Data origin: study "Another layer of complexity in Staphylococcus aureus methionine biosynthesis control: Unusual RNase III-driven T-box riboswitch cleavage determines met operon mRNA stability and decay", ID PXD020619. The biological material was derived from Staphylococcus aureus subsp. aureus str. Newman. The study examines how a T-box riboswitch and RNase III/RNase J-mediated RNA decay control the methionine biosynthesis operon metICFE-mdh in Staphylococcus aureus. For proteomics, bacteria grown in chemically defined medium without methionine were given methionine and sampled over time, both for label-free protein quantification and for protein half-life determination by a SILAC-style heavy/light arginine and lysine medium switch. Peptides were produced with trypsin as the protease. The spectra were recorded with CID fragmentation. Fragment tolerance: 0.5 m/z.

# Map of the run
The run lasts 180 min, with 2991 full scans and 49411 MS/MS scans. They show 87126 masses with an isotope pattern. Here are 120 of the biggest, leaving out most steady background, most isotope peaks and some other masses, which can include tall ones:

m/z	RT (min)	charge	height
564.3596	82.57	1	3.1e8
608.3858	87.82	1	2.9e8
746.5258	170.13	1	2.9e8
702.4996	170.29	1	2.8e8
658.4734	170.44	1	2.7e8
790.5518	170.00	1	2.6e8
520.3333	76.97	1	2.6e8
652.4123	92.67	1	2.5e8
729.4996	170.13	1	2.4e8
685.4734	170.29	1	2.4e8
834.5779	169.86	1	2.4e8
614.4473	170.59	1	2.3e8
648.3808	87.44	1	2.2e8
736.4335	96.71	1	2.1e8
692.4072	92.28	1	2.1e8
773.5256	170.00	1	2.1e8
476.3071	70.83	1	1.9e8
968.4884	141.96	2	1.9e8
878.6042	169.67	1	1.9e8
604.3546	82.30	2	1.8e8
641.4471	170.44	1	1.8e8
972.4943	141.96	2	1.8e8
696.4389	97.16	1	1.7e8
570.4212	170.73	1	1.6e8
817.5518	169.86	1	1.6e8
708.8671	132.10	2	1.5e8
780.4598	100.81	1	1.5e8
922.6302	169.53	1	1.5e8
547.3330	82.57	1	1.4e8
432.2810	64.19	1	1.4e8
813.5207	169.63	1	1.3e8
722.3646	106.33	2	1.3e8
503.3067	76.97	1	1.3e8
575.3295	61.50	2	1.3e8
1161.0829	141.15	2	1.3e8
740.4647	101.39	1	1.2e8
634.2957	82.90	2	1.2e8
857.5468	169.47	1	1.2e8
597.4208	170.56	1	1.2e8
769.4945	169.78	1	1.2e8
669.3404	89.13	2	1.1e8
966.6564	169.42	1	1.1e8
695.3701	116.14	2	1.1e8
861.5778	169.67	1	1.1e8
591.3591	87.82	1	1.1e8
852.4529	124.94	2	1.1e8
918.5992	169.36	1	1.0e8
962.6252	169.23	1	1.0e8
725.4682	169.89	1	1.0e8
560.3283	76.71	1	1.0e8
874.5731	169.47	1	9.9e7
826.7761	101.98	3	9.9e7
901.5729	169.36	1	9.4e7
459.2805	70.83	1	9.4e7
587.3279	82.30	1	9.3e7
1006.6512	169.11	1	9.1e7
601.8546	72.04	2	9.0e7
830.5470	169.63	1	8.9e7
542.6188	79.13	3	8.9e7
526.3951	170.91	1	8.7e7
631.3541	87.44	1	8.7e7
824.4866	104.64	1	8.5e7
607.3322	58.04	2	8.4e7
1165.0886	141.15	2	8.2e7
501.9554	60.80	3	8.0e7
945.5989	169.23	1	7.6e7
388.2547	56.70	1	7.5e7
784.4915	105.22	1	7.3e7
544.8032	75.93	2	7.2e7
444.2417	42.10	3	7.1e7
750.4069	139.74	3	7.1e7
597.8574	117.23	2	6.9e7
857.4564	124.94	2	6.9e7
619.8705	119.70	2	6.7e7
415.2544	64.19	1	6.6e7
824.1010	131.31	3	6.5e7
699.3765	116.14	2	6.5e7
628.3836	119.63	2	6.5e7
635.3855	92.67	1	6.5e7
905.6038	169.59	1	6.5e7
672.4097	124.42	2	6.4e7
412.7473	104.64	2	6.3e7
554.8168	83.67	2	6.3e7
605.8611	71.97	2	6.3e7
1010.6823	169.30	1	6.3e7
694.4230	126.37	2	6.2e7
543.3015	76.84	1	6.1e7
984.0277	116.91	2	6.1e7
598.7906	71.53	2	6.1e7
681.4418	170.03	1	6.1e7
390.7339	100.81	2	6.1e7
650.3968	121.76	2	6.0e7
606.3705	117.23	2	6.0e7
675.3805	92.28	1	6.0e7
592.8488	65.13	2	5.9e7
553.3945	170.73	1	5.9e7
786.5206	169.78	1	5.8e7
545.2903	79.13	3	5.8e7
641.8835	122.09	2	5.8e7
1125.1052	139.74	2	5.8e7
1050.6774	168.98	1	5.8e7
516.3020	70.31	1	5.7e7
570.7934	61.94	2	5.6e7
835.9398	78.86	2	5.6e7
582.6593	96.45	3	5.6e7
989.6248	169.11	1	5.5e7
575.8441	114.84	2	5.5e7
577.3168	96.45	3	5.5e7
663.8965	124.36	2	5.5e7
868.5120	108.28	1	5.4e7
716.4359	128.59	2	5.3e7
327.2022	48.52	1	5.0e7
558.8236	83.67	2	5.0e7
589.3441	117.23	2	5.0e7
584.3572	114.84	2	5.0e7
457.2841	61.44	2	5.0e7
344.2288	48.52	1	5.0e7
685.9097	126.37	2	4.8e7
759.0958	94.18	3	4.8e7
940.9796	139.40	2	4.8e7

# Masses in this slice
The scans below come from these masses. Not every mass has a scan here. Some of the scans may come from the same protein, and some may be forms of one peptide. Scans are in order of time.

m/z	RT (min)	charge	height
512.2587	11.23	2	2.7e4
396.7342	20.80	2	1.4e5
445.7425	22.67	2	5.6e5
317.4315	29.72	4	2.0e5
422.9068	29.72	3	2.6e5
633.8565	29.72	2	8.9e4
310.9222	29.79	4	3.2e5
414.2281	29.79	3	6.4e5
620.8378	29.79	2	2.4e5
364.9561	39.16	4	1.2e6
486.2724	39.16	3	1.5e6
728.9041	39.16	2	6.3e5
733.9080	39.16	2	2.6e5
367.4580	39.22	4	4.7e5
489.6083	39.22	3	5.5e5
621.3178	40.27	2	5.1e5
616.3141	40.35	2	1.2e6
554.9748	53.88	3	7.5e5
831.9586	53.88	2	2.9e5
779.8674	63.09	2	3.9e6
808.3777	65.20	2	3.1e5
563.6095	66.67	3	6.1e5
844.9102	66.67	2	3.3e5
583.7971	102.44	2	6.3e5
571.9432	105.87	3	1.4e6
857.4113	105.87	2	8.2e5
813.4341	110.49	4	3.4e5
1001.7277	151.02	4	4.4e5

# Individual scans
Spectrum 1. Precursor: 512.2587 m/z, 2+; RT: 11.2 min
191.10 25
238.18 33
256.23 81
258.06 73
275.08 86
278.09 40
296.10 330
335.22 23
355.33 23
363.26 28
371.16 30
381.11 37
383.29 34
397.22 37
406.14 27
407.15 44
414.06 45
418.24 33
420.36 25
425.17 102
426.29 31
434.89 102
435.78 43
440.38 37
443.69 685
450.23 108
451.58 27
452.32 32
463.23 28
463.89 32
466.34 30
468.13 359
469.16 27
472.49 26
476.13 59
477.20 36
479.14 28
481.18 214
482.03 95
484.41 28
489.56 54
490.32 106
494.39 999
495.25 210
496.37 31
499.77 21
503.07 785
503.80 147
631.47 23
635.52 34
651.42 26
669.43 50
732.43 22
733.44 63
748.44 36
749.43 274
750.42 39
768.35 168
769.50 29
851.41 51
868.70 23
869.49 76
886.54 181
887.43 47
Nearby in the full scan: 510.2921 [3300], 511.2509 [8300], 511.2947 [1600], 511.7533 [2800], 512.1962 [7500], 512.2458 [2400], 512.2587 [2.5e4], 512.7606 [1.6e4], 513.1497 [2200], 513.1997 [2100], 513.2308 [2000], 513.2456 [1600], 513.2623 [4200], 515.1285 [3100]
Interpretation: none found

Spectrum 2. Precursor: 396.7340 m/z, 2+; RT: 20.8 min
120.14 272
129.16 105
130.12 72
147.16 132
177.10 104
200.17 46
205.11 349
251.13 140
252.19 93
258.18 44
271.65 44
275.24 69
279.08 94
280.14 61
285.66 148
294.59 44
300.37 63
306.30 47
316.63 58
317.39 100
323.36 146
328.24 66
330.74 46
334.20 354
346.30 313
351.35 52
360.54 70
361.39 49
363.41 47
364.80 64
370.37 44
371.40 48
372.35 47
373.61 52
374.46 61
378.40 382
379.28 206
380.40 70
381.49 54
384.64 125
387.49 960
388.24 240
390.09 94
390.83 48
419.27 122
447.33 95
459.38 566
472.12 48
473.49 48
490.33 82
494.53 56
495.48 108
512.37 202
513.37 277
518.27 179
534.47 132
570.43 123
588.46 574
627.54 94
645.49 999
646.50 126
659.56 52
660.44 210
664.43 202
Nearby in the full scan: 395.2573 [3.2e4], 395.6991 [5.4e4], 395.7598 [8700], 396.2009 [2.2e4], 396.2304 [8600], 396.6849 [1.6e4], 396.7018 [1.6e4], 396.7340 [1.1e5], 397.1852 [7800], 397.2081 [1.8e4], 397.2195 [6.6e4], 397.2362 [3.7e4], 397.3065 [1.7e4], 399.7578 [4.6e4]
Interpretation: FGEIAKK - 99%
From: Foldase protein PrsA (prsA, A6QI23)
Explained peaks: 129.16 -> y1-18 | 147.16 -> y1 | 177.10 -> a2 | 205.11 -> b2 | 258.18 -> y2-17 | 275.24 -> y2 | 323.36 -> y6(2+) | 328.24 -> y3-18 | 334.20 -> b3 | 346.30 -> y3 | 387.49 -> p-18(2+) | 419.27 -> a4 | 447.33 -> b4 | 459.38 -> y4 | 490.33 -> a5 | 518.27 -> b5 | 570.43 -> y5-18 | 588.46 -> y5 | 645.49 -> y6

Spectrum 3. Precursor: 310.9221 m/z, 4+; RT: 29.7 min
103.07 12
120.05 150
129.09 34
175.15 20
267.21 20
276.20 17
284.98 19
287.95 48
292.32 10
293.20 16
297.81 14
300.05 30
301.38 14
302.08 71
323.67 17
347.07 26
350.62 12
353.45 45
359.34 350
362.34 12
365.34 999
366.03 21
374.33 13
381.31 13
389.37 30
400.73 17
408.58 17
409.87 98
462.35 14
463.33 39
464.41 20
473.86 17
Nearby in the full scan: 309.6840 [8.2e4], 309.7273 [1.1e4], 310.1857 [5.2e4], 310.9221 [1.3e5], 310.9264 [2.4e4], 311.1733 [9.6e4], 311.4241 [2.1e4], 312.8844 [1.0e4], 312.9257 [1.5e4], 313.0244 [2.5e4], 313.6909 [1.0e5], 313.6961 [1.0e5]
Interpretation: FFKGDKETLR - 99%
From: Bifunctional purine biosynthesis protein PurH (purH, A6QFT1)
Explained peaks: 120.05 -> imm(F) | 175.15 -> y1 | 359.34 -> y9-18(3+) | 365.34 -> y9(3+) | 389.37 -> y3 | 409.87 -> y7(2+) | 463.33 -> b4-17

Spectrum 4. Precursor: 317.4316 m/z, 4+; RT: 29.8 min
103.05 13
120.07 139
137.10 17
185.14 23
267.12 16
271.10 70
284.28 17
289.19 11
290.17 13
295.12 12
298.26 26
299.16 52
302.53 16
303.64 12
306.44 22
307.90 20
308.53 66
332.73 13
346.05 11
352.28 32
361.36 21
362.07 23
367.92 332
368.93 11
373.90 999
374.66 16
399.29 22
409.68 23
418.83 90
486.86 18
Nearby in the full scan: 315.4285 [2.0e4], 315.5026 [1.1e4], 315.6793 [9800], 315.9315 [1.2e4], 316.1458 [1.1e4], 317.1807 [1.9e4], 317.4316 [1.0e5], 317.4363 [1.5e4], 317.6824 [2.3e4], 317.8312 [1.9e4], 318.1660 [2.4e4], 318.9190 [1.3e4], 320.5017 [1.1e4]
Interpretation: FFK[Label:13C(6)15N(2)]GDK[Label:13C(6)15N(2)]ETLR[Label:13C(6)15N(4)] - 99%
From: Bifunctional purine biosynthesis protein PurH (purH, A6QFT1)
Explained peaks: 120.07 -> imm(F) | 185.14 -> y1 | 298.26 -> y2 | 373.90 -> y9(3+) | 399.29 -> y3 | 418.83 -> y7(2+)

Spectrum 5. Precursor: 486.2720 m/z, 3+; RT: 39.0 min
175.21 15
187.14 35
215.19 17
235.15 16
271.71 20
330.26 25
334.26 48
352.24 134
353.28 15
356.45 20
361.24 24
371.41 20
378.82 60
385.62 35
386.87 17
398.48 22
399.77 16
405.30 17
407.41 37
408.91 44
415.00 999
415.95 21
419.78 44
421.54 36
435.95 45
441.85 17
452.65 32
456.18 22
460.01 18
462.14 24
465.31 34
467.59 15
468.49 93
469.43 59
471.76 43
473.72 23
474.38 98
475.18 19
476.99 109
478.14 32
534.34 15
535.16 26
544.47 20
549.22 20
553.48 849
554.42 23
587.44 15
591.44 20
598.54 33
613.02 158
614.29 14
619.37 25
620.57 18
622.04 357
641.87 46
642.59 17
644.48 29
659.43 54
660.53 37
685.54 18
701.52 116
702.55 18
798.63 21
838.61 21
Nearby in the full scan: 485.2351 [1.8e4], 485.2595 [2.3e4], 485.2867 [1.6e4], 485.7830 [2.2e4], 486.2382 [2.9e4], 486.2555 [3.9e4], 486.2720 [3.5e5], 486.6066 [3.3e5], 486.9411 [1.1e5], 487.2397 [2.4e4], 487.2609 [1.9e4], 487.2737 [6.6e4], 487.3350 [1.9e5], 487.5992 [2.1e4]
Interpretation: TLHPAVHGGILADR - 99%
From: Bifunctional purine biosynthesis protein PurH (purH, A6QFT1)
Explained peaks: 187.14 -> a2 | 334.26 -> b3-18 | 352.24 -> b3 | 353.28 -> b3 13C | 361.24 -> y3 | 378.82 -> b7(2+) | 407.41 -> b8(2+) | 415.00 -> y12(3+) | 419.78 -> y8(2+) | 435.95 -> b9(2+) | 474.38 -> y4 | 553.48 -> y11(2+) | 613.02 -> y12-18(2+) | 619.37 -> b6 | 622.04 -> y12(2+) | 644.48 -> y6 | 701.52 -> y7 | 702.55 -> y7 13C | 838.61 -> y8

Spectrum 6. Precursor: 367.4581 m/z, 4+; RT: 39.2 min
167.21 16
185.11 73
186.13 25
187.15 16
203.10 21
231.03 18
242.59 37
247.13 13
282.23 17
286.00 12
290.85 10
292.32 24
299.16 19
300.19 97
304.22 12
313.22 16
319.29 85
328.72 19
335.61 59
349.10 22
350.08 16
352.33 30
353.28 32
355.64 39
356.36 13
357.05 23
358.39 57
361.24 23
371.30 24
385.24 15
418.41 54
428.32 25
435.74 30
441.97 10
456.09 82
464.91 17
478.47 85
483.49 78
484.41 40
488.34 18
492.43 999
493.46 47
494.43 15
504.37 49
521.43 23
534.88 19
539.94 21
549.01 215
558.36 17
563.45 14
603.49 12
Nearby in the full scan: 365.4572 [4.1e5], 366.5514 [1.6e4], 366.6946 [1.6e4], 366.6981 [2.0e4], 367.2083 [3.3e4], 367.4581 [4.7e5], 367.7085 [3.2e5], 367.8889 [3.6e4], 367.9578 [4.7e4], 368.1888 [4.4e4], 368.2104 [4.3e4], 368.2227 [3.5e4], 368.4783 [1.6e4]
Interpretation: TLHPAVHGGILADR[Label:13C(6)15N(4)] - 99%
From: Bifunctional purine biosynthesis protein PurH (purH, A6QFT1)
Explained peaks: 300.19 -> y2 | 352.33 -> b3 | 353.28 -> y3-18 | 371.30 -> y3 | 456.09 -> y13(3+) | 492.43 -> b10(2+) | 549.01 -> b11(2+)

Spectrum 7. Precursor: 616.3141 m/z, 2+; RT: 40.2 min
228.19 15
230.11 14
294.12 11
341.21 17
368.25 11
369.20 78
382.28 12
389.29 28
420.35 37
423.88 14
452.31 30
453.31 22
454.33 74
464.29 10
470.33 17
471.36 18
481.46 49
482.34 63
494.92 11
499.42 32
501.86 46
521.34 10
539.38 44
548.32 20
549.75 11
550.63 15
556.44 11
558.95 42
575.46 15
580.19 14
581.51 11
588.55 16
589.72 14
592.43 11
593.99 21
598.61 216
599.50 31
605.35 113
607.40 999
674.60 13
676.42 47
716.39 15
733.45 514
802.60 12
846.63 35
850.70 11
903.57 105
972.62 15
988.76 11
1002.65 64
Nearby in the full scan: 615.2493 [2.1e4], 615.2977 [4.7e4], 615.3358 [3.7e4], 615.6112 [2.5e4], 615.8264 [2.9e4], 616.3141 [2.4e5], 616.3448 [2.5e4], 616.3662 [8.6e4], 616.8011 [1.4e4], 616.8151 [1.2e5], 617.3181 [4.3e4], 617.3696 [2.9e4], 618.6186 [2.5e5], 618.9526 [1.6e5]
Interpretation: QTVGIGAGQMNR - 99%
From: Bifunctional purine biosynthesis protein PurH (purH, A6QFT1)
Explained peaks: 369.20 -> b4-17 | 420.35 -> y3 | 452.31 -> y9(2+) | 481.46 -> b5-18 | 482.34 -> b5-17 | 499.42 -> b5 | 501.86 -> y10(2+) | 539.38 -> b6-17 | 605.35 -> y5 | 607.40 -> p-18(2+) | 676.42 -> y6 | 733.45 -> y7 | 846.63 -> y8 | 903.57 -> y9 | 1002.65 -> y10

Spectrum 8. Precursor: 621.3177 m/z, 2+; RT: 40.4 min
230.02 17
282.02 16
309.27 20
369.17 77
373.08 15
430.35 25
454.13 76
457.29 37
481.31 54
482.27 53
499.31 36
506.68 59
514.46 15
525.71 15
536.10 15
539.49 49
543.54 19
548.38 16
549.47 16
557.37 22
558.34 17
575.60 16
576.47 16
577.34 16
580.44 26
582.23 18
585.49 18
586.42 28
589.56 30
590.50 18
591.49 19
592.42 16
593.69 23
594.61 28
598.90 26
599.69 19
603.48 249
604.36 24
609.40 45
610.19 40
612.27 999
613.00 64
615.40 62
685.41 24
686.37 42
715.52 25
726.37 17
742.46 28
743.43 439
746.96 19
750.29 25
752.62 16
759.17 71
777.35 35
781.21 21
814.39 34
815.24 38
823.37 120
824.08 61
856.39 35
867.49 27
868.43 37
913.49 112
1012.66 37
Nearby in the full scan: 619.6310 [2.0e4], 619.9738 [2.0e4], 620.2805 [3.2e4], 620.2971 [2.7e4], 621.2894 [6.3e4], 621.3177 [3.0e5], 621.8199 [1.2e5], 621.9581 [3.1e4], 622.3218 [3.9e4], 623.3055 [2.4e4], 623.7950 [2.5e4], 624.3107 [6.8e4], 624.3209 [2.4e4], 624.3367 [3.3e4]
Compared with scan 7, this peptide measures about 10.01 Da heavier. Recurring here: that scan's b5. Moved by the same mass: that scan's y3 to 430.35, y5 to 615.40, y6 to 686.37, y7 to 743.43, y8 to 856.39.
Interpretation: QTVGIGAGQMNR[Label:13C(6)15N(4)] - 99%
From: Bifunctional purine biosynthesis protein PurH (purH, A6QFT1)
Explained peaks: 369.17 -> b4-17 | 430.35 -> y3 | 457.29 -> y9(2+) | 481.31 -> b5-18 | 499.31 -> b5 | 557.37 -> y11(2+) | 609.40 -> b7-18 | 612.27 -> p-18(2+) | 615.40 -> y5 | 686.37 -> y6 | 743.43 -> y7 | 856.39 -> y8 | 913.49 -> y9 | 1012.66 -> y10

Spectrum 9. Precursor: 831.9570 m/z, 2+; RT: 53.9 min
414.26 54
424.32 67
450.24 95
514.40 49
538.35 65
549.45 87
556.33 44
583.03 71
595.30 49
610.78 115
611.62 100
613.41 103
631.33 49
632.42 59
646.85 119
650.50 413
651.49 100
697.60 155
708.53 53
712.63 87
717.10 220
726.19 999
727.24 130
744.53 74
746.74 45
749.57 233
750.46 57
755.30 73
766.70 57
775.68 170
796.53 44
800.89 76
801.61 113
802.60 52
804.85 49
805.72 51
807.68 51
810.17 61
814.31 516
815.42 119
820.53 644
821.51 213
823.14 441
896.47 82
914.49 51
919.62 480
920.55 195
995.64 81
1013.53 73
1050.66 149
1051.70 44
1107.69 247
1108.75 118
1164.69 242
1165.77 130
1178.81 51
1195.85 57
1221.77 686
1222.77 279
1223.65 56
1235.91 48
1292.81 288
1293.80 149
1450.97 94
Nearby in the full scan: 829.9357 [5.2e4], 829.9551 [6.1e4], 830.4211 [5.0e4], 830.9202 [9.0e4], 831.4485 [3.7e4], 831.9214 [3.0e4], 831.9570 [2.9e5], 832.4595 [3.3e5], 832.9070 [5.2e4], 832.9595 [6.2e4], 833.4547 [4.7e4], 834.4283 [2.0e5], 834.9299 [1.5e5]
Interpretation: IVGTAGGGMVAVTVTGHK[Label:13C(6)15N(2)] - 99%
From: Nucleoid-associated protein NWMN_0443 (NWMN_0443, A6QED3)
Explained peaks: 414.26 -> a5 | 424.32 -> b5-18 | 450.24 -> y4 | 538.35 -> b7-18 | 549.45 -> y5 | 556.33 -> b7 | 583.03 -> y12(2+) | 595.30 -> b8-18 | 613.41 -> b8 | 632.42 -> y6-18 | 646.85 -> y14(2+) | 650.50 -> y6 | 651.49 -> y6 13C | 697.60 -> y15(2+) | 717.10 -> y16-18(2+) | 726.19 -> y16(2+) | 744.53 -> b9 | 749.57 -> y7 | 750.46 -> y7 13C | 775.68 -> y17(2+) | 820.53 -> y8 | 821.51 -> y8 13C | 823.14 -> p-18(2+) | 896.47 -> b11-18 | 914.49 -> b11 | 919.62 -> y9 | 920.55 -> y9 13C | 995.64 -> b12-18 | 1013.53 -> b12 | 1050.66 -> y10 | 1051.70 -> y10 13C | 1107.69 -> y11 | 1108.75 -> y11 13C | 1164.69 -> y12 | 1165.77 -> y12 13C | 1195.85 -> b14-18 | 1221.77 -> y13 | 1222.77 -> y13 13C | 1292.81 -> y14 | 1293.80 -> y14 13C | 1450.97 -> y16

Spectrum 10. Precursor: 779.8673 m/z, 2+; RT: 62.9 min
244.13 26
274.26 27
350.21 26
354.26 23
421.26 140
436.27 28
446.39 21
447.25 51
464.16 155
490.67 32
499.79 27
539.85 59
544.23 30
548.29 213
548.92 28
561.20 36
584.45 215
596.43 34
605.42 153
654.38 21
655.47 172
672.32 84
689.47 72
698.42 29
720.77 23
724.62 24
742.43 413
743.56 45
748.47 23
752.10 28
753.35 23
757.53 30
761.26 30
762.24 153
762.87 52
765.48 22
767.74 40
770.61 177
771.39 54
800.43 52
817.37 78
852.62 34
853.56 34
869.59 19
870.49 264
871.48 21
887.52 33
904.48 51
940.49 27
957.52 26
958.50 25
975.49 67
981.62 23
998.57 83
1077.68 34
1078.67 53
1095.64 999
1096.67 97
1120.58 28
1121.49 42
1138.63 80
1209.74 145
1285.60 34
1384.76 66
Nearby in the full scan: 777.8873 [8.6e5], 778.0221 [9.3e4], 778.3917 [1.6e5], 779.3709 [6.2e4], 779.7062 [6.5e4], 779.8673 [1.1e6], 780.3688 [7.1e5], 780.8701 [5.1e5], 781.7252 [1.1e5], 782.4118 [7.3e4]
Interpretation: YGENPQQSAYFVR - 99%
From: Bifunctional purine biosynthesis protein PurH (purH, A6QFT1)
Explained peaks: 274.26 -> y2 | 350.21 -> b3 | 421.26 -> y3 | 436.27 -> a4 | 446.39 -> b4-18 | 447.25 -> b4-17 | 464.16 -> b4 | 499.79 -> y8(2+) | 544.23 -> b5-17 | 548.29 -> y9(2+) | 561.20 -> b5 | 584.45 -> y4 | 605.42 -> y10(2+) | 655.47 -> y5 | 672.32 -> b6-17 | 698.42 -> y12(2+) | 742.43 -> y6 | 743.56 -> y6 13C | 770.61 -> p-18(2+) | 800.43 -> b7-17 | 817.37 -> b7 | 852.62 -> y7-18 | 870.49 -> y7 | 871.48 -> y7 13C | 887.52 -> b8-17 | 904.48 -> b8 | 957.52 -> b9-18 | 975.49 -> b9 | 981.62 -> y8-17 | 998.57 -> y8 | 1077.68 -> y9-18 | 1078.67 -> y9-17 | 1095.64 -> y9 | 1096.67 -> y9 13C | 1120.58 -> b10-18 | 1121.49 -> b10-17 | 1138.63 -> b10 | 1209.74 -> y10 | 1285.60 -> b11 | 1384.76 -> b12

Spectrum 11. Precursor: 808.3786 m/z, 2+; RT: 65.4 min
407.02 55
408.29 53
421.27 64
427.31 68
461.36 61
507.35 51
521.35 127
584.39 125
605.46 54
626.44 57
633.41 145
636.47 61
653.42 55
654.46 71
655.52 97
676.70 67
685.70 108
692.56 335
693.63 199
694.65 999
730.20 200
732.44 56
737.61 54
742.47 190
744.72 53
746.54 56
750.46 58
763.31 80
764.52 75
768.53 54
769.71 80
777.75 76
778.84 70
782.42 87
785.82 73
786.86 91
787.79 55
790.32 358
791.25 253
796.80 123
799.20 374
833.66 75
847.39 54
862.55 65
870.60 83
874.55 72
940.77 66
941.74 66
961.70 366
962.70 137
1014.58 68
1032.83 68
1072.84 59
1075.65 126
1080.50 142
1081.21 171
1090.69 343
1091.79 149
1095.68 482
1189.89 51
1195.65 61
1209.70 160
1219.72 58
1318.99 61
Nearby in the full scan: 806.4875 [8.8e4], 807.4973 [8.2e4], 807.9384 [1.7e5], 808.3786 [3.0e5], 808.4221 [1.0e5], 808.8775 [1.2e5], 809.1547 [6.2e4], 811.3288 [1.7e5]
Compared with scan 10, this peptide measures about 57.02 Da heavier. The peaks in common include scan 10's y3, y4, y5, y6, y7, y9, y10 and y10(2+). Shifted by that mass: scan 10's b4 to 521.35, b7 to 874.55, b8 to 961.70, b10 to 1195.65.
Interpretation: [Carbamidomethyl]-YGENPQQSAYFVR - 70%
From: Bifunctional purine biosynthesis protein PurH (purH, A6QFT1), if the peptide is right
Explained peaks: 421.27 -> y3 | 521.35 -> b4 | 584.39 -> y4 | 605.46 -> y10(2+) | 655.52 -> y5 | 742.47 -> y6 | 746.54 -> b6 | 799.20 -> p-18(2+) | 870.60 -> y7 | 874.55 -> b7 | 961.70 -> b8 | 962.70 -> b8 13C | 1014.58 -> b9-18 | 1095.68 -> y9 | 1195.65 -> b10 | 1209.70 -> y10

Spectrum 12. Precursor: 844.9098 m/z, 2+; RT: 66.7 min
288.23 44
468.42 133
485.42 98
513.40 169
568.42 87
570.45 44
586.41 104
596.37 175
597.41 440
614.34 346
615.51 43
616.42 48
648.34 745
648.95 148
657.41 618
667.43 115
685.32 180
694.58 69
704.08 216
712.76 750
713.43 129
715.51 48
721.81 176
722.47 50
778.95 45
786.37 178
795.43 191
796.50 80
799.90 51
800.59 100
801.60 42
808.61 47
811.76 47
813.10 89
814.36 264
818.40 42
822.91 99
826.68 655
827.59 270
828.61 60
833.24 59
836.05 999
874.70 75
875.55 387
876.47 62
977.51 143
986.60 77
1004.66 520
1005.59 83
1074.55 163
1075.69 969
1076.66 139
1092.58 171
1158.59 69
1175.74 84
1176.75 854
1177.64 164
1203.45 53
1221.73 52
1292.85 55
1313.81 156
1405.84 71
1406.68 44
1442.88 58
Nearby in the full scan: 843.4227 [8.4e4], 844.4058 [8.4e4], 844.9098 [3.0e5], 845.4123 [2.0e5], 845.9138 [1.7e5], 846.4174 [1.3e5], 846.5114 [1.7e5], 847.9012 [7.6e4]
Interpretation: VFEHTAEYDEAIVR[Label:13C(6)15N(4)] - 99%
From: Bifunctional purine biosynthesis protein PurH (purH, A6QFT1)
Explained peaks: 468.42 -> y4 | 485.42 -> a4 | 513.40 -> b4 | 586.41 -> a5 | 596.37 -> b5-18 | 597.41 -> y5 | 614.34 -> b5 | 615.51 -> b5 13C | 657.41 -> y11(2+) or a6 | 667.43 -> b6-18 | 685.32 -> b6 | 795.43 -> y13(2+) | 814.36 -> b7 | 836.05 -> p-18(2+) | 875.55 -> y7 | 876.47 -> y7 13C | 977.51 -> b8 | 986.60 -> y8-18 | 1004.66 -> y8 | 1005.59 -> y8 13C | 1074.55 -> b9-18 | 1075.69 -> y9 | 1076.66 -> y9 13C | 1092.58 -> b9 | 1158.59 -> y10-18 | 1176.75 -> y10 | 1177.64 -> y10 13C | 1221.73 -> b10 | 1292.85 -> b11 | 1313.81 -> y11 | 1405.84 -> b12 | 1406.68 -> b12 13C | 1442.88 -> y12

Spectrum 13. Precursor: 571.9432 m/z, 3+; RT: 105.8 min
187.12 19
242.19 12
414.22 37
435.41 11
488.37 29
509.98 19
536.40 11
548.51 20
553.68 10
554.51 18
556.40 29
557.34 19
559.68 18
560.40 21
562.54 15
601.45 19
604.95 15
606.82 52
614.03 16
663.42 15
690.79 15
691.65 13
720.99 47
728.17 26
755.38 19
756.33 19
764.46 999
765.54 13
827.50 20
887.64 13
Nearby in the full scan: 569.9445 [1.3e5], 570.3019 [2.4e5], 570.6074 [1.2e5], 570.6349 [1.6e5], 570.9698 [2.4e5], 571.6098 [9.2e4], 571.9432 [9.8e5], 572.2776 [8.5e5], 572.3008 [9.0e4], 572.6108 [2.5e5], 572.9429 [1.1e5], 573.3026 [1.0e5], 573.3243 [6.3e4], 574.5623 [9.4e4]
Interpretation: SVSDLTHFPEIMDGR[Label:13C(6)15N(4)] - 99%
From: Bifunctional purine biosynthesis protein PurH (purH, A6QFT1)
Explained peaks: 414.22 -> y7(2+) | 488.37 -> y4 | 548.51 -> b10-18(2+) | 556.40 -> y9(2+) | 606.82 -> y10(2+) | 720.99 -> y12(2+) | 728.17 -> b13-18(2+) | 764.46 -> y13(2+) | 827.50 -> y7

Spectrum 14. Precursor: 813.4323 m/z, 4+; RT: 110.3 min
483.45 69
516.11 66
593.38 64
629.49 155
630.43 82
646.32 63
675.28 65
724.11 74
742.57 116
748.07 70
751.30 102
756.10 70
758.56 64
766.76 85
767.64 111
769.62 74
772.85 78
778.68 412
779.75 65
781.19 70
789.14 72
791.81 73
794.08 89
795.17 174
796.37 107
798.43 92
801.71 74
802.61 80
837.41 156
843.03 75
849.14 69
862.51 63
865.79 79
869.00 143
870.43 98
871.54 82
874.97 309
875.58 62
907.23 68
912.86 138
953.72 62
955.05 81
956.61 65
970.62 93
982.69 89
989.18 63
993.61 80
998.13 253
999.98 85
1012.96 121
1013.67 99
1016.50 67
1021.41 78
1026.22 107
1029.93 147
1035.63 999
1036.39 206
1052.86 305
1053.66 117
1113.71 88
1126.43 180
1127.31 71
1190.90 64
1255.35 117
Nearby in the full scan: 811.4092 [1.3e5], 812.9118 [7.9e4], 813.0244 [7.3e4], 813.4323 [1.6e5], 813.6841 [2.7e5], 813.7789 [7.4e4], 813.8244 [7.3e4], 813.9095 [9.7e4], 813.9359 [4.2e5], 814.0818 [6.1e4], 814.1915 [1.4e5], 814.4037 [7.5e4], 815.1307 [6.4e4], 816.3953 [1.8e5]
Interpretation: LKTGQETEINAPGPHITSTQFEQLLQQIK with an M+1 precursor - 50%; or LKTGQETEIN[Deamidated]APGPHITSTQFEQLLQQIK - 15%; or LKTGQETEINAPGPHITSTQ[Deamidated]FEQLLQQIK - 5%; or LKTGQETEINAPGPHITSTQFEQ[Deamidated]LLQQIK - 5%
From: Tagatose-6-phosphate kinase (fruB, A0A0H3KF02), if the peptide is right
Explained peaks for the leading candidate: 593.38 -> b11(2+) | 629.49 -> y5 | 630.43 -> y5 13C | 742.57 -> y6 | 758.56 -> b7 | 778.68 -> b15-18(2+) | 870.43 -> y7 or b8-17 | 955.05 -> b26(3+) | 982.69 -> y8-17 or b9-18 | 1035.63 -> b28(3+) | 1052.86 -> b20(2+) | 1126.43 -> b21(2+) | 1190.90 -> b22(2+)

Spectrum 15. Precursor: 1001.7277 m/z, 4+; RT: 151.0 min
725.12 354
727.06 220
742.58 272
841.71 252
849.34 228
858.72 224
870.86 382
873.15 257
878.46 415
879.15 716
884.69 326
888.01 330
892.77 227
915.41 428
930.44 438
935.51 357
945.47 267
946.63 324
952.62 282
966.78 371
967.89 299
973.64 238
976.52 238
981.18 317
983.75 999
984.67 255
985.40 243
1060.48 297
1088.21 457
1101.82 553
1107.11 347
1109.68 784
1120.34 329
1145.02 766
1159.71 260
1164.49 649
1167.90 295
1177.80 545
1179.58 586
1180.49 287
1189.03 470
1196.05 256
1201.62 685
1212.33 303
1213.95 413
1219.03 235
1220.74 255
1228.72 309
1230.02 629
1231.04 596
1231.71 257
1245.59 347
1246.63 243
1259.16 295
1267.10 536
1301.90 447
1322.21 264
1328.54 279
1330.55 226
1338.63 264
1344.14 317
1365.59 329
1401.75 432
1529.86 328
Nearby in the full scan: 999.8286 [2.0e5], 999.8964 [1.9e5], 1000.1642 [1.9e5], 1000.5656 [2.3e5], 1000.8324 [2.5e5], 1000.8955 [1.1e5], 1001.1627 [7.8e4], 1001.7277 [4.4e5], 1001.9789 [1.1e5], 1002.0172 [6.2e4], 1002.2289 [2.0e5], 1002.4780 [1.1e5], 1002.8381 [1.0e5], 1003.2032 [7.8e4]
Interpretation: not identified

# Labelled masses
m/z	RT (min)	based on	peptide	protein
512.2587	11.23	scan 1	unknown	-
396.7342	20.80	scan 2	FGEIAKK	prsA
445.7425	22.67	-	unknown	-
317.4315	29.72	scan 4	FFK[Label:13C(6)15N(2)]GDK[Label:13C(6)15N(2)]ETLR[Label:13C(6)15N(4)]	purH
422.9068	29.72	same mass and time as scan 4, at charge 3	FFK[Label:13C(6)15N(2)]GDK[Label:13C(6)15N(2)]ETLR[Label:13C(6)15N(4)]	purH
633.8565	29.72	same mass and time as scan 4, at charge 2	FFK[Label:13C(6)15N(2)]GDK[Label:13C(6)15N(2)]ETLR[Label:13C(6)15N(4)]	purH
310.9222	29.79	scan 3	FFKGDKETLR	purH
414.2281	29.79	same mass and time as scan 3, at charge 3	FFKGDKETLR	purH
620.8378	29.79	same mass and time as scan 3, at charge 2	FFKGDKETLR	purH
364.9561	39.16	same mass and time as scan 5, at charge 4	TLHPAVHGGILADR	purH
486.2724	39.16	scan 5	TLHPAVHGGILADR	purH
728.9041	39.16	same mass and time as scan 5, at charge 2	TLHPAVHGGILADR	purH
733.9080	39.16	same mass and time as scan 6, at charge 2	TLHPAVHGGILADR[Label:13C(6)15N(4)]	purH
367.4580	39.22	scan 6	TLHPAVHGGILADR[Label:13C(6)15N(4)]	purH
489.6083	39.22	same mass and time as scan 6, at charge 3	TLHPAVHGGILADR[Label:13C(6)15N(4)]	purH
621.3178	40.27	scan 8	QTVGIGAGQMNR[Label:13C(6)15N(4)]	purH
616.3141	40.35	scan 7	QTVGIGAGQMNR	purH
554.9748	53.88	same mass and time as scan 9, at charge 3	IVGTAGGGMVAVTVTGHK[Label:13C(6)15N(2)]	NWMN_0443
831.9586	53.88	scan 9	IVGTAGGGMVAVTVTGHK[Label:13C(6)15N(2)]	NWMN_0443
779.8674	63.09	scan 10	YGENPQQSAYFVR	purH
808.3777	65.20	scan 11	[Carbamidomethyl]-YGENPQQSAYFVR (uncertain)	purH, if the peptide is right
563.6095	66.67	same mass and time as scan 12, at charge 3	VFEHTAEYDEAIVR[Label:13C(6)15N(4)]	purH
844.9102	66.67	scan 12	VFEHTAEYDEAIVR[Label:13C(6)15N(4)]	purH
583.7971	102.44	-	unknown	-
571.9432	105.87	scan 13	SVSDLTHFPEIMDGR[Label:13C(6)15N(4)]	purH
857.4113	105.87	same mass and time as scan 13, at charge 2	SVSDLTHFPEIMDGR[Label:13C(6)15N(4)]	purH
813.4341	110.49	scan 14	LKTGQETEINAPGPHITSTQFEQLLQQIK with an M+1 precursor (only a guess)	fruB, if the peptide is right
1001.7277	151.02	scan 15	unknown	-

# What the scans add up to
- Scans 3, 4, 5, 6, 7, 8, 10, 12 and 13: 6 peptides of Bifunctional purine biosynthesis protein PurH (purH, A6QFT1). These scans cover residues 47-61, 64-77, 173-209 and 405-416 of its 492 residues. Scan 11 may belong here too.